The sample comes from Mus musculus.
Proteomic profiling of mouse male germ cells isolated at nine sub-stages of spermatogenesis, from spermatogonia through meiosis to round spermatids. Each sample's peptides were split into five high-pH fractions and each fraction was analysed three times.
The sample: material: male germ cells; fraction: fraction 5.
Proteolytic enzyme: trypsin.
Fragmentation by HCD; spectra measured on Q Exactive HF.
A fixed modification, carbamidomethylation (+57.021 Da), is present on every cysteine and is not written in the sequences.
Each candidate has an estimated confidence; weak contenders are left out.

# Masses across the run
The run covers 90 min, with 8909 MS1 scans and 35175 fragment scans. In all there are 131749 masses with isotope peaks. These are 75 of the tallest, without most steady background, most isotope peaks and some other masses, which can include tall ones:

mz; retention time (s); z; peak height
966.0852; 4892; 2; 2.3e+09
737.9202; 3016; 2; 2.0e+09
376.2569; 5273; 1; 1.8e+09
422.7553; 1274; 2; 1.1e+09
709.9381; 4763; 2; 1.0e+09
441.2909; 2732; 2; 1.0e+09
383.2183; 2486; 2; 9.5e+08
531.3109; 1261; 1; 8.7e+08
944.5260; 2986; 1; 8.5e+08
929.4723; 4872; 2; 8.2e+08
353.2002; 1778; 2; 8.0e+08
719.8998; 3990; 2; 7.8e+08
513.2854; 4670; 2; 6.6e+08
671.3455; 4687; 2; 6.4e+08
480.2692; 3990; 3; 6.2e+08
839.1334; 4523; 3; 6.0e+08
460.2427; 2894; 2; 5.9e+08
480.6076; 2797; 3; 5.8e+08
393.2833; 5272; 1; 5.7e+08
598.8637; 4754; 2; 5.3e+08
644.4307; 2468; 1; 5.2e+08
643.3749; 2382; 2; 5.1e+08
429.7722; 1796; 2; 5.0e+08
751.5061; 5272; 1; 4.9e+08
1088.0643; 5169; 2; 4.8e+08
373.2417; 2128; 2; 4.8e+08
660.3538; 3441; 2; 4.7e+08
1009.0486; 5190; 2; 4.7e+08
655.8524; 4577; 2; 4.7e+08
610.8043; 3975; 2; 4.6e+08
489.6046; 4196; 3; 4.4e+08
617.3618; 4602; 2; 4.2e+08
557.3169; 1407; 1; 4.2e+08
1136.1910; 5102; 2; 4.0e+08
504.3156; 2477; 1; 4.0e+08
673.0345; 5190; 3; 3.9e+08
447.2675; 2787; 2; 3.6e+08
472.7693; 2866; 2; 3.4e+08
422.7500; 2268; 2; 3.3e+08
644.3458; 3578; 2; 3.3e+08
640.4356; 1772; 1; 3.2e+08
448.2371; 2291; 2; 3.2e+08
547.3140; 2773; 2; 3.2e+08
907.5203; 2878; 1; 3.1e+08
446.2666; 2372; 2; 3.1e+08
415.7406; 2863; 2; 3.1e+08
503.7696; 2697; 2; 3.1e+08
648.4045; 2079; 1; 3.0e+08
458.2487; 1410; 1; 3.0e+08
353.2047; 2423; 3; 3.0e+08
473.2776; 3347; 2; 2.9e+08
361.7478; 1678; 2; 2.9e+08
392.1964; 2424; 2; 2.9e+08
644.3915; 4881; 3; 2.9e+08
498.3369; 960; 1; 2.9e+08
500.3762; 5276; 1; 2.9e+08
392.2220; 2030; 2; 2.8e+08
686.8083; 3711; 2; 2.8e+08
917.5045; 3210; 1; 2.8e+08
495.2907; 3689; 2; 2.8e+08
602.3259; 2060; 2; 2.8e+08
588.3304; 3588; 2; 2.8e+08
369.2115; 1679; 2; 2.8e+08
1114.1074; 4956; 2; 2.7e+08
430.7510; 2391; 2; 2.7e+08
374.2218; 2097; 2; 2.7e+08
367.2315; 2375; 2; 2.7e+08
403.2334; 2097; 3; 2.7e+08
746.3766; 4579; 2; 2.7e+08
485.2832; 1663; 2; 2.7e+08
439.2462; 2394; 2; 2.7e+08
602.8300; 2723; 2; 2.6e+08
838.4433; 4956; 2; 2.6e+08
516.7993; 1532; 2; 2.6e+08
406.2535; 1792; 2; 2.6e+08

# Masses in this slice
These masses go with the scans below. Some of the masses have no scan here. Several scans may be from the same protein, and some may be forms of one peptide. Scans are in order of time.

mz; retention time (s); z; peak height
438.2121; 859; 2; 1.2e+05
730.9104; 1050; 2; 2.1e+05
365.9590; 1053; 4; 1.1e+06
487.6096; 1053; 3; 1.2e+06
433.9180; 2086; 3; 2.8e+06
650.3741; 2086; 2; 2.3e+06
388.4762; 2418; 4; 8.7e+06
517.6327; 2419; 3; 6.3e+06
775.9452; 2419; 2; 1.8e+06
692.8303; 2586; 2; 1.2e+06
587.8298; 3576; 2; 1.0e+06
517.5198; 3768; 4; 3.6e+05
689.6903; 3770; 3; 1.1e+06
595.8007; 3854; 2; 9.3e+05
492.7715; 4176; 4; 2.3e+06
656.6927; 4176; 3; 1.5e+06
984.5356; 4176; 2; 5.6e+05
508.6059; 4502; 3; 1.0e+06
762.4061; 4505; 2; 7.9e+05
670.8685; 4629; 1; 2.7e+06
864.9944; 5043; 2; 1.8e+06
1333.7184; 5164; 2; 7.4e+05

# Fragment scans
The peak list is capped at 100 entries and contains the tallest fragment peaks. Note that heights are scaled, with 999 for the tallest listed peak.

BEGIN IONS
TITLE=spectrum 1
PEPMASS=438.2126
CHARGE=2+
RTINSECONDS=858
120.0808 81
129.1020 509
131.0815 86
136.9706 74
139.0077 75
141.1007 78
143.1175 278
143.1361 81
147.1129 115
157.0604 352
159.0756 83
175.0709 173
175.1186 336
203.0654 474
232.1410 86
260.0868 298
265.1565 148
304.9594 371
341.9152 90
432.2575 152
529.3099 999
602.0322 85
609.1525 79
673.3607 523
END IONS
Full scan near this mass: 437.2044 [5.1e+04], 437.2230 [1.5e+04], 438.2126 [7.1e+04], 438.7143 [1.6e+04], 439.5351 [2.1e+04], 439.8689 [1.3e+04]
Peak identities: 529.3099 y5 | 673.3607 y7 | 203.0654 b2 | 175.1186 y1 | 260.0868 b3 | 175.0709 a2 | 432.2575 y4 | 265.1565 y5²⁺ | 232.1410 y2
Peptide candidates:
- SDGSPTVGR - 0.99

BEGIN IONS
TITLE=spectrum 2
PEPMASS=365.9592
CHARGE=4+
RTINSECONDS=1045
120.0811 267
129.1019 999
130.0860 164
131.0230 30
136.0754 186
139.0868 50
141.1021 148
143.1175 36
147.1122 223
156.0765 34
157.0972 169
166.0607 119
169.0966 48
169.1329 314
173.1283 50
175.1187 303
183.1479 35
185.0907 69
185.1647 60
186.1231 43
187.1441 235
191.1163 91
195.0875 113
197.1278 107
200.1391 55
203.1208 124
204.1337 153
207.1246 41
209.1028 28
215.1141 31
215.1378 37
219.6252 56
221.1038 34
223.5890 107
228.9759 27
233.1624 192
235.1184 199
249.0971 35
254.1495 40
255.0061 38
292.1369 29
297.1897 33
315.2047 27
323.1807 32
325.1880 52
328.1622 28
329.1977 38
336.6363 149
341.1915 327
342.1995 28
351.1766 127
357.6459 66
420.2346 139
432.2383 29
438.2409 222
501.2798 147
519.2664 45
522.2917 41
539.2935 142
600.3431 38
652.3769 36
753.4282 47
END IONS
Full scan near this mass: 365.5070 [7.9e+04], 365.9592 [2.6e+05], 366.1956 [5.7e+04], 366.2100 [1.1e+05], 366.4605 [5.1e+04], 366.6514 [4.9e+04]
Peak identities: 129.1019 y1-H2O | 341.1915 y3 | 147.1122 y1 | 438.2409 y4 | 157.0972 a2 | 130.0860 y1-NH3 | 204.1337 y2 | 539.2935 y5 | 420.2346 y4-H2O | 185.0907 b2 | 219.6252 y4²⁺ | 325.1880 internal PVQ | 753.4282 y7 | 186.1231 y2-H2O | 652.3769 y6 | 297.1897 internal PAK | 323.1807 y3-H2O | 432.2383 y8-H2O²⁺ | 292.1369 internal PHG
Peptide candidates:
- SPAKPVQTITPHGK - 0.99

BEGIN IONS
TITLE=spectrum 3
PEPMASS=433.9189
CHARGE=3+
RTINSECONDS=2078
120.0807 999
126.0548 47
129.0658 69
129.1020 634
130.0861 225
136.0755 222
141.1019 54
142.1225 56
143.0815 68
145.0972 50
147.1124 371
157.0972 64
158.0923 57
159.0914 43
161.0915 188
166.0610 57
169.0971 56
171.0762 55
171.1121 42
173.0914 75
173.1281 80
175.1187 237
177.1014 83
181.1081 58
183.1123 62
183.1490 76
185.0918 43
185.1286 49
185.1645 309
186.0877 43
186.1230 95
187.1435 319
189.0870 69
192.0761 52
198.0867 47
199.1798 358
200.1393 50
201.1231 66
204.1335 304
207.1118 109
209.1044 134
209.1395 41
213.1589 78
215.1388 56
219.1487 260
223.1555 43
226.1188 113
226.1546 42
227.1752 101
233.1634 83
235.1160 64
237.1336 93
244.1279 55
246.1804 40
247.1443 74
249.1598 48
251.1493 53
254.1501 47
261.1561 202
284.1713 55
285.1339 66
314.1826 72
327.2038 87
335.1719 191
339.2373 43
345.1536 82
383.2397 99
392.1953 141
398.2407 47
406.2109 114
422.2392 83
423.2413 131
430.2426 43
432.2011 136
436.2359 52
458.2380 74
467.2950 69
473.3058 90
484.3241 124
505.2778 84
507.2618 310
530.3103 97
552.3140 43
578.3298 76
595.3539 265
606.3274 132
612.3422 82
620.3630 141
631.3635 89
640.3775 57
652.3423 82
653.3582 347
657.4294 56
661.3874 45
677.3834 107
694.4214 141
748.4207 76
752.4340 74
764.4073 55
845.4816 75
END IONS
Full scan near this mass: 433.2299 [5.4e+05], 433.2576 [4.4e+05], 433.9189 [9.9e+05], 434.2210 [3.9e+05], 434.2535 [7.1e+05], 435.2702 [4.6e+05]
Peak identities: 129.1020 y1-H2O | 147.1124 y1 | 507.2618 y5 | 204.1335 y2 | 595.3539 b6 | 130.0861 y1-NH3 | 335.1719 y3 | 694.4214 b7 | 606.3274 y6 | 406.2109 y4 | 186.1230 y2-H2O | 578.3298 b6-NH3 | 467.2950 b5 | 339.2373 b3 | 226.1546 b2
Peptide candidates:
- KPIAGQVVTAMGK - 0.99

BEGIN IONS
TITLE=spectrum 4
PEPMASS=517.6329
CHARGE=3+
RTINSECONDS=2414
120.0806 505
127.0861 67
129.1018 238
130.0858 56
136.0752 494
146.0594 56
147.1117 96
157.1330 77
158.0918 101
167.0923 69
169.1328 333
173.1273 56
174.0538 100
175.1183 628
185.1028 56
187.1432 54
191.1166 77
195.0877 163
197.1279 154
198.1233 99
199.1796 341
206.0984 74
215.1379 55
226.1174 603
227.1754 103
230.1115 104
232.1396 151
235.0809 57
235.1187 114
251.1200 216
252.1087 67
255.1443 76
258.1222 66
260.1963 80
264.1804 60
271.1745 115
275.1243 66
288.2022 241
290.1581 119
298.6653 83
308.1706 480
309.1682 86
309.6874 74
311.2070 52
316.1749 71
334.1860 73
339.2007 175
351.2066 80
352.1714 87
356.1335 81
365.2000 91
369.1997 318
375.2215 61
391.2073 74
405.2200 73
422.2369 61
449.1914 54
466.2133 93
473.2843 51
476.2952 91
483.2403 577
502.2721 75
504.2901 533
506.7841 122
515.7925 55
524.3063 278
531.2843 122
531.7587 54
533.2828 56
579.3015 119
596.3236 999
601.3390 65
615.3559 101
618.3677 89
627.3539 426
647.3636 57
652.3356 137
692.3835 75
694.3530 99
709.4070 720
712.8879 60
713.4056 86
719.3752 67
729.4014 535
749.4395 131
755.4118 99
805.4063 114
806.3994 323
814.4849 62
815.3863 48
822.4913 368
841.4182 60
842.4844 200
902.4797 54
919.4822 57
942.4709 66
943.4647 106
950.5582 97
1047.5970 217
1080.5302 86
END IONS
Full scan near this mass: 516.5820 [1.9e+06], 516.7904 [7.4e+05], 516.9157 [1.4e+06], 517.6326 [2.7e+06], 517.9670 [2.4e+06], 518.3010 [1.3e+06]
Peak identities: 596.3236 y5 | 709.4070 y6 | 175.1183 y1 | 226.1174 internal PQ | 483.2403 y4 | 729.4014 b7 | 504.2901 b5 | 308.1706 b3 | 822.4913 y7 | 199.1796 internal II-CO | 169.1328 internal PV-CO | 369.1997 y3 | 524.3063 y9²⁺ | 1047.5970 y9 | 842.4844 b8 | 339.2007 internal PQI | 195.0877 internal GH | 197.1279 internal PV | 232.1396 y2 | 579.3015 y5-NH3 | 290.1581 b3-H2O | 235.1187 internal HP | 227.1754 internal II | 158.0918 y1-NH3 | 198.1233 internal PQ-CO | 950.5582 y8 | 466.2133 y4-NH3 | 365.2000 b7²⁺ | 476.2952 a5 | 352.1714 y3-NH3 | 298.6653 y5²⁺ | 692.3835 y6-NH3 | 391.2073 internal GHPV | 405.2200 b4 | 334.1860 internal HPV | 167.0923 internal GH-CO | 252.1087 internal NH | 601.3390 b6 | 814.4849 a8 | 422.2369 internal PVPQ | 185.1028 y3²⁺ | 515.7925 y9-NH3²⁺
Peptide candidates:
- IGHPVPQIILNHGR - 0.99

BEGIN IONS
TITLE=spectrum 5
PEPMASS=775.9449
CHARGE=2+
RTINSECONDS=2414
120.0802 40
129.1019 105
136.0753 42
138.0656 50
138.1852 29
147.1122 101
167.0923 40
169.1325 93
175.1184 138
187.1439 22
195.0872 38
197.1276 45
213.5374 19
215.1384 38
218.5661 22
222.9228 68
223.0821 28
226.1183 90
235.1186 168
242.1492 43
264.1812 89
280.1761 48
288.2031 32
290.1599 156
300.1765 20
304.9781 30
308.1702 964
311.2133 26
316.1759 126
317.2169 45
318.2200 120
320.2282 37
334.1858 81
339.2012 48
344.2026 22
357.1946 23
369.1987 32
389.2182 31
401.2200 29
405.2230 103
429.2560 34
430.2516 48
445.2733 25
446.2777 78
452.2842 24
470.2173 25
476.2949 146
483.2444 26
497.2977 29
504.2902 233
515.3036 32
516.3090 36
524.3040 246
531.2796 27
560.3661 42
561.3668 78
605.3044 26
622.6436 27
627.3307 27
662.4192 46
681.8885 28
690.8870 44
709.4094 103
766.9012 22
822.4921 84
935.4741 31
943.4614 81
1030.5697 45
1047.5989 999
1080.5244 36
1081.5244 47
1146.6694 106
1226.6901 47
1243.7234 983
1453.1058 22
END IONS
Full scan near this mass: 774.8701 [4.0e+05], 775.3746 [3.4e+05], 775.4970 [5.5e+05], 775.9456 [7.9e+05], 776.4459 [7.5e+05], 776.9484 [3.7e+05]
The same neutral mass as scan 4, at another charge and at about the same time. Recurring here: that scan's b5, y1, y3, y4, y6, y7, y9 and y9²⁺.
Peak identities: 1047.5989 y9 | 1243.7234 y11 | 308.1702 b3 | 524.3040 y9²⁺ | 504.2902 b5 | 235.1186 internal HP | 290.1599 b3-H2O | 476.2949 a5 | 175.1184 y1 | 1146.6694 y10 | 709.4094 y6 | 405.2230 b4 | 169.1325 internal PV-CO | 226.1183 internal PQ | 822.4921 y7 | 334.1858 internal HPV | 339.2012 internal PQI | 280.1761 a3 | 1226.6901 y11-NH3 | 1030.5697 y9-NH3 | 197.1276 internal PV | 690.8870 y12²⁺ | 242.1492 internal QI | 167.0923 internal GH-CO | 195.0872 internal GH | 369.1987 y3 | 483.2444 y4 | 452.2842 internal PQII
Peptide candidates:
- IGHPVPQIILNHGR - 0.99

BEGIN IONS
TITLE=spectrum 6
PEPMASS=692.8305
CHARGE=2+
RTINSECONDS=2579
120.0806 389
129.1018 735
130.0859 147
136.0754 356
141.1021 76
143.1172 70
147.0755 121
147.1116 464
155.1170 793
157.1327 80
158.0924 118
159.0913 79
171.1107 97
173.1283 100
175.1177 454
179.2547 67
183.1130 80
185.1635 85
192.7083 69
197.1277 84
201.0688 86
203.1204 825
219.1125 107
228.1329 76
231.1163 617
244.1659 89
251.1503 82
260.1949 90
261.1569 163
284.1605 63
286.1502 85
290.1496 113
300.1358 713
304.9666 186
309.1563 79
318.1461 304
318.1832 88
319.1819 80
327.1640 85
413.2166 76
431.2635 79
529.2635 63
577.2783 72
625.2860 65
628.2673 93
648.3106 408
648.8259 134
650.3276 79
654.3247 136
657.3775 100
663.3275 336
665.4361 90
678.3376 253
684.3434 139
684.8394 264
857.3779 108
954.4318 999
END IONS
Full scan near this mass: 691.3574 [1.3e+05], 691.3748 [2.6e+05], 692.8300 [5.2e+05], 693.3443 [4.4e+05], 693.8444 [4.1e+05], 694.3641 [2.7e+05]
Peak identities: 954.4318 y8 | 203.1204 a2 | 129.1018 y1-H2O | 300.1358 b3-H2O | 231.1163 b2 | 147.1116 y1 | 136.0754 Y immonium | 318.1461 b3 | 130.0859 y1-NH3 | 290.1496 a3 | 857.3779 y7 | 628.2673 y5 | 327.1640 internal PTQ | 309.1563 internal PTQ-H2O | 413.2166 b4-H2O
Peptide candidates:
- VMSLPTQSCAYK - 0.99

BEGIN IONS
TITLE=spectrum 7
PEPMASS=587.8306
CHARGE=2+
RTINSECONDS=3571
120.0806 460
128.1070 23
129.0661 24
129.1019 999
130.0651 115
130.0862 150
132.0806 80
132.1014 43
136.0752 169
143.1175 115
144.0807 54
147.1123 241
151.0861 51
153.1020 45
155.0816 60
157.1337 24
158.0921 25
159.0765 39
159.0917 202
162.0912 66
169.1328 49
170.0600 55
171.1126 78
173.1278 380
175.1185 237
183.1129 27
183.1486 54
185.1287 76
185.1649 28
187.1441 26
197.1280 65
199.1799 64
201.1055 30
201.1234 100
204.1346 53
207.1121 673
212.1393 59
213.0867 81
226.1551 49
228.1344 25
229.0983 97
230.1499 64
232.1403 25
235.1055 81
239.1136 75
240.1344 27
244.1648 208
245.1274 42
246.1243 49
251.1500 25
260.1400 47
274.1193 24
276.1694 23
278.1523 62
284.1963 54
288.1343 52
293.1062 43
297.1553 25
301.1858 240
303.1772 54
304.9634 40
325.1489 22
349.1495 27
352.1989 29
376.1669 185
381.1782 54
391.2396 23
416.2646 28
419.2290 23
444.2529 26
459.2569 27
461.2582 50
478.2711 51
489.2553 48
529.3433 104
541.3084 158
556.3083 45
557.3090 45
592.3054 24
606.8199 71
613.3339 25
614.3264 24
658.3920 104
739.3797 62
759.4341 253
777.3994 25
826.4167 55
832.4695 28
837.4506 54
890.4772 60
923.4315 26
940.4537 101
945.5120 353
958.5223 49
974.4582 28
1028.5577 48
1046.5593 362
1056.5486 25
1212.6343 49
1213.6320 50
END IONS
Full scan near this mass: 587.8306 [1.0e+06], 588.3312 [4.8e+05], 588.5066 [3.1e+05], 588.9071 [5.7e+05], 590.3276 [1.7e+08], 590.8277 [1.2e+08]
Peak identities: 1046.5593 y9 | 945.5120 y8 | 759.4341 y7 | 175.1185 y1 | 159.0917 W immonium | 529.3433 y5 | 658.3920 y6 | 230.1499 b2 | 212.1393 b2-H2O | 303.1772 y3 | 1028.5577 y9-H2O | 416.2646 y4 | 232.1403 y2 | 158.0921 y1-NH3
Peptide candidates:
- KTWTELLAGR - 0.99

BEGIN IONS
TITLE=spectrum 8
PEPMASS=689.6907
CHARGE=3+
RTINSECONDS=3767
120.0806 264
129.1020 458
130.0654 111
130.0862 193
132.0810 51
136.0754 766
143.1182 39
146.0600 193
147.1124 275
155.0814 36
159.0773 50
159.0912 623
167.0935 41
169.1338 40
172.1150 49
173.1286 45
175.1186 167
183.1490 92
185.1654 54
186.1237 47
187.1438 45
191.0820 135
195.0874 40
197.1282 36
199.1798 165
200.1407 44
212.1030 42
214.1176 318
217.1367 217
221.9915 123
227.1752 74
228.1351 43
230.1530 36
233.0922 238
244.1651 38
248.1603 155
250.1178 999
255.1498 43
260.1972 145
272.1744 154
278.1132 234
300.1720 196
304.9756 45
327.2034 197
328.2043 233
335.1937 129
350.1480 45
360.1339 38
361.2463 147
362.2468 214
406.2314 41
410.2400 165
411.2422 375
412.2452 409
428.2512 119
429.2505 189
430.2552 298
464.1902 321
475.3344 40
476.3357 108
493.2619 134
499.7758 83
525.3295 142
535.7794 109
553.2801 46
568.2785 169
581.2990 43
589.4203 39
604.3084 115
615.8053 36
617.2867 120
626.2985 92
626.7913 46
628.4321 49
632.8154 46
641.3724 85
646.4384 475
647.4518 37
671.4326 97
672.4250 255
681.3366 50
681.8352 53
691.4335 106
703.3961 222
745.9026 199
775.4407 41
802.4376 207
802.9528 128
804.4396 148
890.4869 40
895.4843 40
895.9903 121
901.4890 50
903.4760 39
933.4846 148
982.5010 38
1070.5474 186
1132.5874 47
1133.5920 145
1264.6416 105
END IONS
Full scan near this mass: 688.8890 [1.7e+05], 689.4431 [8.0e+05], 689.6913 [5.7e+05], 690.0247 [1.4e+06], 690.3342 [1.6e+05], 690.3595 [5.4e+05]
Peak identities: 250.1178 a2 | 136.0754 Y immonium | 159.0912 W immonium | 129.1020 y1-H2O | 464.1902 b3 | 147.1124 y1 | 278.1132 b2 | 703.3961 y7 | 802.4376 y15²⁺ | 745.9026 y14²⁺ | 130.0862 y1-NH3 | 1070.5474 y10 | 248.1603 y2 | 804.4396 y8 | 933.4846 y9 | 493.2619 y5 | 335.1937 y3 | 604.3084 y11²⁺ | 535.7794 y10²⁺ | 1264.6416 y12 | 632.8154 y12²⁺ | 406.2314 y4 | 895.4843 y16²⁺ | 230.1530 y2-H2O
Peptide candidates:
- NYWLLIGHHETPLSASTK - 0.99

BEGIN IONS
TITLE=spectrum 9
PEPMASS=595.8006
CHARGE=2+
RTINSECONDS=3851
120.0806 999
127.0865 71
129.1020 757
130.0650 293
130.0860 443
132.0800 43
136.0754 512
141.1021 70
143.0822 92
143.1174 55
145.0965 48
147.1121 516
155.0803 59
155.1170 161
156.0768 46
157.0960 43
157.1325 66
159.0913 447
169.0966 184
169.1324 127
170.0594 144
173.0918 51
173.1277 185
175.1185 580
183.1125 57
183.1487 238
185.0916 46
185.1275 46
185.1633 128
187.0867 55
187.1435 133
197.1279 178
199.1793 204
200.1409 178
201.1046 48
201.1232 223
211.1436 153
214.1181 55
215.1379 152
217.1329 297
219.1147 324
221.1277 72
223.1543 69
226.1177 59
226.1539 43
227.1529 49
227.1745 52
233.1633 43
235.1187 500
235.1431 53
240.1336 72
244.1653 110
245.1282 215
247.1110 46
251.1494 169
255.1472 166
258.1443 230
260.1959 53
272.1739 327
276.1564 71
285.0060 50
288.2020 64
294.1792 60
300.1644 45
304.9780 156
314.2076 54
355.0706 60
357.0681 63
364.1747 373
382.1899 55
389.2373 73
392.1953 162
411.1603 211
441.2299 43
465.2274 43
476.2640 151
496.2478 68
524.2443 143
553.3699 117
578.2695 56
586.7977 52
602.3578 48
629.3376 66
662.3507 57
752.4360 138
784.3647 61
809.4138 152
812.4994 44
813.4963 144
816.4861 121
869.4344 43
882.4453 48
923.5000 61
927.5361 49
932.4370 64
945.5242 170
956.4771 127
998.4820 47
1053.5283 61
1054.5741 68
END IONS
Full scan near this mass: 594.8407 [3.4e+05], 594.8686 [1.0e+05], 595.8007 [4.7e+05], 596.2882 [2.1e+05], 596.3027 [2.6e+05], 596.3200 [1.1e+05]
Peak identities: 120.0806 F immonium | 129.1020 y1-H2O | 147.1121 y1 | 235.1187 b2 | 159.0913 W immonium | 130.0860 y1-NH3 | 364.1747 b3-H2O | 258.1443 y2-H2O | 392.1953 internal PFF | 809.4138 y6 | 476.2640 y4 | 956.4771 y7 | 389.2373 y3 | 276.1564 y2 | 784.3647 b6-H2O | 1053.5283 y8 | 662.3507 y5 | 578.2695 internal PFFW | 382.1899 b3 | 586.7977 prec-H2O²⁺
Peptide candidates:
- HPFFWSLEK - 0.99

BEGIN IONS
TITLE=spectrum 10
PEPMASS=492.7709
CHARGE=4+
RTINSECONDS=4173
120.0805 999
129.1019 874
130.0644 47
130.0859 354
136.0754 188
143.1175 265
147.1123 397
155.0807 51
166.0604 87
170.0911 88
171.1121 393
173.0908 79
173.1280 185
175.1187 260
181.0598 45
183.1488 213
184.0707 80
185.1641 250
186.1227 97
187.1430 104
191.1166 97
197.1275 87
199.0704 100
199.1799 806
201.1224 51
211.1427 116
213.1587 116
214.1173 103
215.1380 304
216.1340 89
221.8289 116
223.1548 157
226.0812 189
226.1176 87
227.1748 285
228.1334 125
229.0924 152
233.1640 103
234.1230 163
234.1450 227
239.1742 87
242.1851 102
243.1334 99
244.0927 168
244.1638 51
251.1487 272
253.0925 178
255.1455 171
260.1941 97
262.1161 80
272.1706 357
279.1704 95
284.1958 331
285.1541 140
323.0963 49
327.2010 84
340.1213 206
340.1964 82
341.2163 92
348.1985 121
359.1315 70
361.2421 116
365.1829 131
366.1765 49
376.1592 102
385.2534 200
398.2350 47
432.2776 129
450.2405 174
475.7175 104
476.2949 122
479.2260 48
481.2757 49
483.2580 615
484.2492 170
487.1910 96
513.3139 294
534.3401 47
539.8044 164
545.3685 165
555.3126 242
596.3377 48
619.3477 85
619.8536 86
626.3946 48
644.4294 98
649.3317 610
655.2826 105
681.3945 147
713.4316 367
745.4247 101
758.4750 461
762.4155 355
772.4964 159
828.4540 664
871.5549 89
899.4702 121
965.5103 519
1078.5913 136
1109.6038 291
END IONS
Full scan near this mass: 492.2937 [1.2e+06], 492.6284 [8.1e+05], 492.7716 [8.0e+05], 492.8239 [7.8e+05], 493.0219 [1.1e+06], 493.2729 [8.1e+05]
Peak identities: 120.0805 F immonium | 129.1019 y1-H2O | 649.3317 y6 | 147.1123 y1 | 762.4155 y7 | 130.0859 y1-NH3 | 215.1380 a2 | 1109.6038 y10 | 555.3126 y10²⁺ | 234.1450 y2 | 450.2405 y8²⁺ | 285.1541 internal GLN | 365.1829 y3 | 476.2949 internal KPLH | 899.4702 y8 | 376.1592 internal NNF | 745.4247 b13²⁺ | 243.1334 b2 | 216.1340 y2-H2O | 619.8536 y11²⁺ iso1 | 619.3477 y11²⁺ | 479.2260 y4 | 398.2350 internal IGLN
Peptide candidates:
- IENNFLKPLHIGLNMSK - 0.99
Another precursor seems to contribute: LGLLLHDSIQIPR (3+), giving 171.1121 b2 | 175.1187 y1 | 272.1706 y2 | 284.1958 b3 | 385.2534 y3 | 513.3139 y4 | 626.3946 y5 | 713.4316 y6 | 828.4540 y7 | 965.5103 y8 | 1078.5913 y9

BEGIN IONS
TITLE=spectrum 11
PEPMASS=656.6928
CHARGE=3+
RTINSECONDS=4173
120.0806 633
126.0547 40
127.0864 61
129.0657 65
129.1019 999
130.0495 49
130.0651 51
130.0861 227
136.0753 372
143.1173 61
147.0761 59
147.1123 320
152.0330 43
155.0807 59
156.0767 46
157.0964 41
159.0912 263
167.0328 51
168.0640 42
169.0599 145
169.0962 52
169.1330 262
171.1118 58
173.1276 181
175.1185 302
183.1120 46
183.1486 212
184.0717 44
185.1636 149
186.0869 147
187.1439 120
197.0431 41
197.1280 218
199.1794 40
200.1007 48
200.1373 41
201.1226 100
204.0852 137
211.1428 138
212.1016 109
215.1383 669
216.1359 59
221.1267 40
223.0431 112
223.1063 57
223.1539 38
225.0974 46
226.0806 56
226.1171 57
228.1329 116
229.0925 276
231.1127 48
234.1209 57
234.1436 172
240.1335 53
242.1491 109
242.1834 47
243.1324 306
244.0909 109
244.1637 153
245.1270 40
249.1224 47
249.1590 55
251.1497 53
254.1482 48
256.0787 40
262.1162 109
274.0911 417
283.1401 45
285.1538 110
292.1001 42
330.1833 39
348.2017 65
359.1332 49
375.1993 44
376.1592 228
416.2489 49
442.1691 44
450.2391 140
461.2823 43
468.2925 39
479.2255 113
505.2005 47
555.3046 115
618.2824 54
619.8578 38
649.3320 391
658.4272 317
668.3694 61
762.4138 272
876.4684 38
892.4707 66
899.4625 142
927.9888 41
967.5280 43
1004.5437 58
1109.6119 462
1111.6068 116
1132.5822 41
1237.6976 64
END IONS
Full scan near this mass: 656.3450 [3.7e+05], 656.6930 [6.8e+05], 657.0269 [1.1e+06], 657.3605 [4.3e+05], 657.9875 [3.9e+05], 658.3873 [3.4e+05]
Same neutral mass as scan 10, in a different charge state and at about the same time. Recurring here: scan 10's y2, y4, y6, y7, y8, y8²⁺, y10 and y10²⁺.
Peak identities: 129.1019 y1-H2O | 215.1383 a2 | 120.0806 F immonium | 1109.6119 y10 | 649.3320 y6 | 147.1123 y1 | 243.1324 b2 | 762.4138 y7 | 376.1592 internal NNF | 130.0861 y1-NH3 | 234.1436 y2 | 899.4625 y8 | 450.2391 y8²⁺ | 555.3046 y10²⁺ | 479.2255 y4 | 285.1538 internal GLN | 348.2017 internal PLH | 1237.6976 y11 | 216.1359 y2-H2O | 618.2824 b5 | 231.1127 y4-H2O²⁺ | 505.2005 internal ENNF | 375.1993 internal NFL | 461.2823 internal PLHI | 927.9888 y16²⁺
Peptide candidates:
- IENNFLKPLHIGLNMSK - 0.99

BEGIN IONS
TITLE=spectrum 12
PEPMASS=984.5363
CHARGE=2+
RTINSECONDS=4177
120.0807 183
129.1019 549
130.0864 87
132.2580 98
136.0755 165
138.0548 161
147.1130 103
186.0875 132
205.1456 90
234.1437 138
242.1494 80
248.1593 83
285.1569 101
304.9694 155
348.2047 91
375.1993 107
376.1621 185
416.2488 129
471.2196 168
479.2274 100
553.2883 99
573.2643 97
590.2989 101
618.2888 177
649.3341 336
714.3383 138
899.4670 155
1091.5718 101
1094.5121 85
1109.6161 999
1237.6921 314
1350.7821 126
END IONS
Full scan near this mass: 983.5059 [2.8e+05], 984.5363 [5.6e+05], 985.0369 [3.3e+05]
The same neutral mass as scan 11, in a different charge state and at about the same time. The peaks in common include scan 11's b5, y1, y2, y4, y6, y8, y10 and y11.
Peak identities: 1109.6161 y10 | 129.1019 y1-H2O | 649.3341 y6 | 1237.6921 y11 | 376.1621 internal NNF | 120.0807 F immonium | 618.2888 b5 | 471.2196 b4 | 899.4670 y8 | 714.3383 b6-NH3 | 234.1437 y2 | 1350.7821 y12 | 375.1993 internal NFL | 147.1130 y1 | 285.1569 internal GLN | 479.2274 y4 | 348.2047 internal PLH | 130.0864 y1-NH3
Peptide candidates:
- IENNFLKPLHIGLNMSK - 0.99

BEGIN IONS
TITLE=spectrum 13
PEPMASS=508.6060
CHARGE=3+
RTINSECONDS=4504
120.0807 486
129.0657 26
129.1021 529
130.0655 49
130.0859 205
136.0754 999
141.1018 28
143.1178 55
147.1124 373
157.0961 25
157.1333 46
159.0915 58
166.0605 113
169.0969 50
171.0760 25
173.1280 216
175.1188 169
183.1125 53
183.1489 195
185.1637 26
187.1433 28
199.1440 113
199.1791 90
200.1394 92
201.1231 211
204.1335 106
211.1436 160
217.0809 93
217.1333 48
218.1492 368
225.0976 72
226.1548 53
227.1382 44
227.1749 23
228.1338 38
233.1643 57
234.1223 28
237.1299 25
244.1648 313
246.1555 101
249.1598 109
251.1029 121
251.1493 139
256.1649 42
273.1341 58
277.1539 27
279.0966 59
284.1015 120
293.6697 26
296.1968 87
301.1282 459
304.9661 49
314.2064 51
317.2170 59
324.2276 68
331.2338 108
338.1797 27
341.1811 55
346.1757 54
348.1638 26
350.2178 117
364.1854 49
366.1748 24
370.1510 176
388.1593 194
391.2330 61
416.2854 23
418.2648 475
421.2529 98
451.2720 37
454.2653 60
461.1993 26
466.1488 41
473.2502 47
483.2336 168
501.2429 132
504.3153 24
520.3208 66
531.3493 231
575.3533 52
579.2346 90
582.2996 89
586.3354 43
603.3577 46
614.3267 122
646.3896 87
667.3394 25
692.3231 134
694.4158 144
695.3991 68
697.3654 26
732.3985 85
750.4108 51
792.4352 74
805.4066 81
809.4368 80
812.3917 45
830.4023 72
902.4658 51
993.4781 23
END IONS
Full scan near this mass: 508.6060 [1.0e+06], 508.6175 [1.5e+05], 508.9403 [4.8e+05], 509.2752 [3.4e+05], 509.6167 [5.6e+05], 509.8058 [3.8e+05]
Peak identities: 136.0754 Y immonium | 129.1021 y1-H2O | 418.2648 y4 | 301.1282 b2 | 147.1124 y1 | 218.1492 y2 | 531.3493 y5 | 201.1231 y2-NH3 | 130.0859 y1-NH3 | 388.1593 b3 | 370.1510 b3-H2O | 483.2336 b4-H2O | 694.4158 y6 | 501.2429 b4 | 614.3267 b5 | 251.1029 internal DY-CO | 249.1598 internal YI-CO | 331.2338 y3 | 217.0809 internal TD | 200.1394 y2-H2O | 199.1791 internal LL-CO | 809.4368 y7 | 225.0976 internal HS | 830.4023 b7 | 279.0966 internal DY | 273.1341 a2 | 346.1757 internal YIS-H2O | 314.2064 y3-NH3 | 364.1854 internal YIS | 473.2502 a4 | 812.3917 b7-H2O | 586.3354 a5 | 277.1539 internal YI | 338.1797 internal HSL | 697.3654 b6-H2O | 227.1749 internal LL
Peptide candidates:
- YHSLLTDYISLAK - 0.99

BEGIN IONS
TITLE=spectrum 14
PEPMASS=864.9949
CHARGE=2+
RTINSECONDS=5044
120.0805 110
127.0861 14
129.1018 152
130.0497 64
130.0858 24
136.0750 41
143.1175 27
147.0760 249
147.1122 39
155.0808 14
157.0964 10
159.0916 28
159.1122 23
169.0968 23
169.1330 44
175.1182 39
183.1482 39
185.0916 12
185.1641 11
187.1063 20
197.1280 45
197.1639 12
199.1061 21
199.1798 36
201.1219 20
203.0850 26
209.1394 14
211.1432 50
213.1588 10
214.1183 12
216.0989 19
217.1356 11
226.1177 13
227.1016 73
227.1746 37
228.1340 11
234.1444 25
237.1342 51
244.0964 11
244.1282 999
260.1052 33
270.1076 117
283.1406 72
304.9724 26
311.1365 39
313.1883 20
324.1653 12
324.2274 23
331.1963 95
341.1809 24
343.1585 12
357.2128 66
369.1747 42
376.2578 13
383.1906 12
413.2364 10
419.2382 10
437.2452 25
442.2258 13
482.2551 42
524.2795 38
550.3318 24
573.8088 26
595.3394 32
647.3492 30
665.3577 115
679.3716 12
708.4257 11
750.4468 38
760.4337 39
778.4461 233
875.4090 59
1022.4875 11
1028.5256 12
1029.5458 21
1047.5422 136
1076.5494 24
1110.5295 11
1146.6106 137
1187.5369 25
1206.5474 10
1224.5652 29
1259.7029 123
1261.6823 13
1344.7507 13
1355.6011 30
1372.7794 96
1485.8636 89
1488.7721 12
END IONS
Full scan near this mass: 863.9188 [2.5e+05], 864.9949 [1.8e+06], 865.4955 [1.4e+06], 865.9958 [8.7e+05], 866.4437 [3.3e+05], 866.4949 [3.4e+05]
Peak identities: 244.1282 y2 | 147.0760 y1 | 778.4461 b7 | 1146.6106 b11 | 1047.5422 b10 | 1259.7029 b12 | 270.1076 internal PGD | 665.3577 b6 | 1372.7794 b13 | 1485.8636 b14 | 227.1016 y2-NH3 | 357.2128 y3 | 130.0497 y1-NH3 | 237.1342 b2 | 211.1432 internal LP | 369.1747 internal PGDV | 183.1482 internal LP-CO | 760.4337 b7-H2O | 750.4468 a7 | 524.2795 b10²⁺ | 227.1746 internal IL | 199.1798 internal IL-CO | 595.3394 internal PGDVLI | 647.3492 b6-H2O | 573.8088 b11²⁺ | 437.2452 b4 | 550.3318 b5 | 324.2274 internal IIP | 169.0968 internal VS-H2O | 159.1122 internal VS-CO | 201.1219 internal SI | 187.1063 internal VS | 127.0861 internal PG-CO | 209.1394 a2 | 155.0808 internal PG | 226.1177 y2-H2O | 324.1653 b3 | 383.1906 internal DLPG | 185.1641 internal VL-CO | 419.2382 b4-H2O | 213.1588 internal VL
Peptide candidates:
- HVSILDLPGDVLIIPQ - 0.99

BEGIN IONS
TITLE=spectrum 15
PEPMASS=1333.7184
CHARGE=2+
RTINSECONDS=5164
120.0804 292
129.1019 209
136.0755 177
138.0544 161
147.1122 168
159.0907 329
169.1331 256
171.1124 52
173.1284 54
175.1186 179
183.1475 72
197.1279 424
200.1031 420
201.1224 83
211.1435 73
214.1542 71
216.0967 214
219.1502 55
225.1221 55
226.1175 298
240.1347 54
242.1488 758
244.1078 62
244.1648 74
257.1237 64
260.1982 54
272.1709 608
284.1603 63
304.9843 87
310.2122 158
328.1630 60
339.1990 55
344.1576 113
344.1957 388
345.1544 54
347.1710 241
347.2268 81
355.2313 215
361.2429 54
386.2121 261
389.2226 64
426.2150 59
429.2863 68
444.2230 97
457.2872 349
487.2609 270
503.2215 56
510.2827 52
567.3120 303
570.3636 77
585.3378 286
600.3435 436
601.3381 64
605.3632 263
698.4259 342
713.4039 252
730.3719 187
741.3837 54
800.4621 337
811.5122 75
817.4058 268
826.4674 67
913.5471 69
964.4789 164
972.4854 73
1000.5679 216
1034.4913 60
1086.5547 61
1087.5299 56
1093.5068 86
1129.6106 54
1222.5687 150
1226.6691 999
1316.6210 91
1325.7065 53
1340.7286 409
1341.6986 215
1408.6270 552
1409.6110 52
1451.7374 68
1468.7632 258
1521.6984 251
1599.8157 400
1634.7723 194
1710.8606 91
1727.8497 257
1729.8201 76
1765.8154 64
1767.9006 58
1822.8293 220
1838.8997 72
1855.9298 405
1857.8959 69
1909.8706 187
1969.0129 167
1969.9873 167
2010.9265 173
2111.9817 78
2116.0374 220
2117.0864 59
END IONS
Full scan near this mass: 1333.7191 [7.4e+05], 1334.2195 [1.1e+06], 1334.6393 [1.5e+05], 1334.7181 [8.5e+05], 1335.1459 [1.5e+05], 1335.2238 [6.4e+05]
Peak identities: 1226.6691 y11 | 242.1488 b2 | 272.1709 y2 | 600.3435 y5 | 197.1279 internal PV | 1340.7286 y12 | 1855.9298 y16 | 1599.8157 y14 | 344.1957 internal PVF | 698.4259 b6 | 800.4621 y7 | 120.0804 F immonium | 585.3378 internal PVFLQ | 487.2609 y4 | 386.2121 y3 | 1468.7632 y13 | 1727.8497 y15 | 169.1331 internal PV-CO | 1000.5679 y9 | 355.2313 b3 | 216.0967 internal TN | 175.1186 y1 | 1969.0129 y17 | 310.2122 internal LPV | 1710.8606 y15-NH3 | 201.1224 internal SL | 811.5122 b7 | 211.1435 internal LP | 1838.8997 y16-NH3 | 183.1475 internal LP-CO | 214.1542 a2 | 913.5471 y8 | 1451.7374 y13-NH3 | 257.1237 internal QQ | 225.1221 b2-NH3 | 339.1990 internal QLP | 173.1284 internal SL-CO | 1129.6106 y10
Peptide candidates:
- LQLPVFLQQMQNPESLSILTNPR - 0.99

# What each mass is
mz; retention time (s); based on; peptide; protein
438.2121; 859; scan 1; SDGSPTVGR; Fhip1b
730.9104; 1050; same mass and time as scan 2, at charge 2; SPAKPVQTITPHGK; Stxbp5
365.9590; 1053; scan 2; SPAKPVQTITPHGK; Stxbp5
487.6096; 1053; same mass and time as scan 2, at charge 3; SPAKPVQTITPHGK; Stxbp5
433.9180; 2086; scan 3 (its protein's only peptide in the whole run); KPIAGQVVTAMGK; Pxn (rests on one peptide)
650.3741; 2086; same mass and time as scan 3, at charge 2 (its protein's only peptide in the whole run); KPIAGQVVTAMGK; Pxn (rests on one peptide)
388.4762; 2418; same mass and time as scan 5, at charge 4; IGHPVPQIILNHGR; Glmn
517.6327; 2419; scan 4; IGHPVPQIILNHGR; Glmn
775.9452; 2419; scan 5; IGHPVPQIILNHGR; Glmn
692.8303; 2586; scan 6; VMSLPTQSCAYK; Stxbp5
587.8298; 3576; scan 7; KTWTELLAGR; Fanca
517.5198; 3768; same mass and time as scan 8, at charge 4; NYWLLIGHHETPLSASTK; Ern1
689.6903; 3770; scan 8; NYWLLIGHHETPLSASTK; Ern1
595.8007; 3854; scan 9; HPFFWSLEK; Ern1
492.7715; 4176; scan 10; IENNFLKPLHIGLNMSK; Glmn
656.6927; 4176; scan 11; IENNFLKPLHIGLNMSK; Glmn
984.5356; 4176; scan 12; IENNFLKPLHIGLNMSK; Glmn
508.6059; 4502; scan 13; YHSLLTDYISLAK; Fanca
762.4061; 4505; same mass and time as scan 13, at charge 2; YHSLLTDYISLAK; Fanca
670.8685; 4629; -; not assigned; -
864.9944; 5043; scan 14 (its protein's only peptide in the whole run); HVSILDLPGDVLIIPQ; Dtd2 (rests on one peptide)
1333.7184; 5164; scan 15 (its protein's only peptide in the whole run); LQLPVFLQQMQNPESLSILTNPR; Ubqln4 (rests on one peptide)

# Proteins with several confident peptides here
- Scans 2 and 6: 2 peptides of Syntaxin-binding protein 5 (Stxbp5, Q8K400). These scans cover residues 269-282 and 926-937 of its 1152 residues.
- Scans 4, 5, 10, 11 and 12: 2 peptides of Glomulin (Glmn, Q8BZM1). These scans cover residues 250-263 and 499-515 of its 596 residues.
- Scans 7 and 13: 2 peptides of Fanconi anemia group A protein homolog (Fanca, Q9JL70). These scans cover residues 20-29 and 499-511 of its 1439 residues.
- Scans 8 and 9: 2 peptides of Serine/threonine-protein kinase/endoribonuclease IRE1 (Ern1, Q9EQY0). These scans cover residues 359-376 and 829-837 of its 977 residues.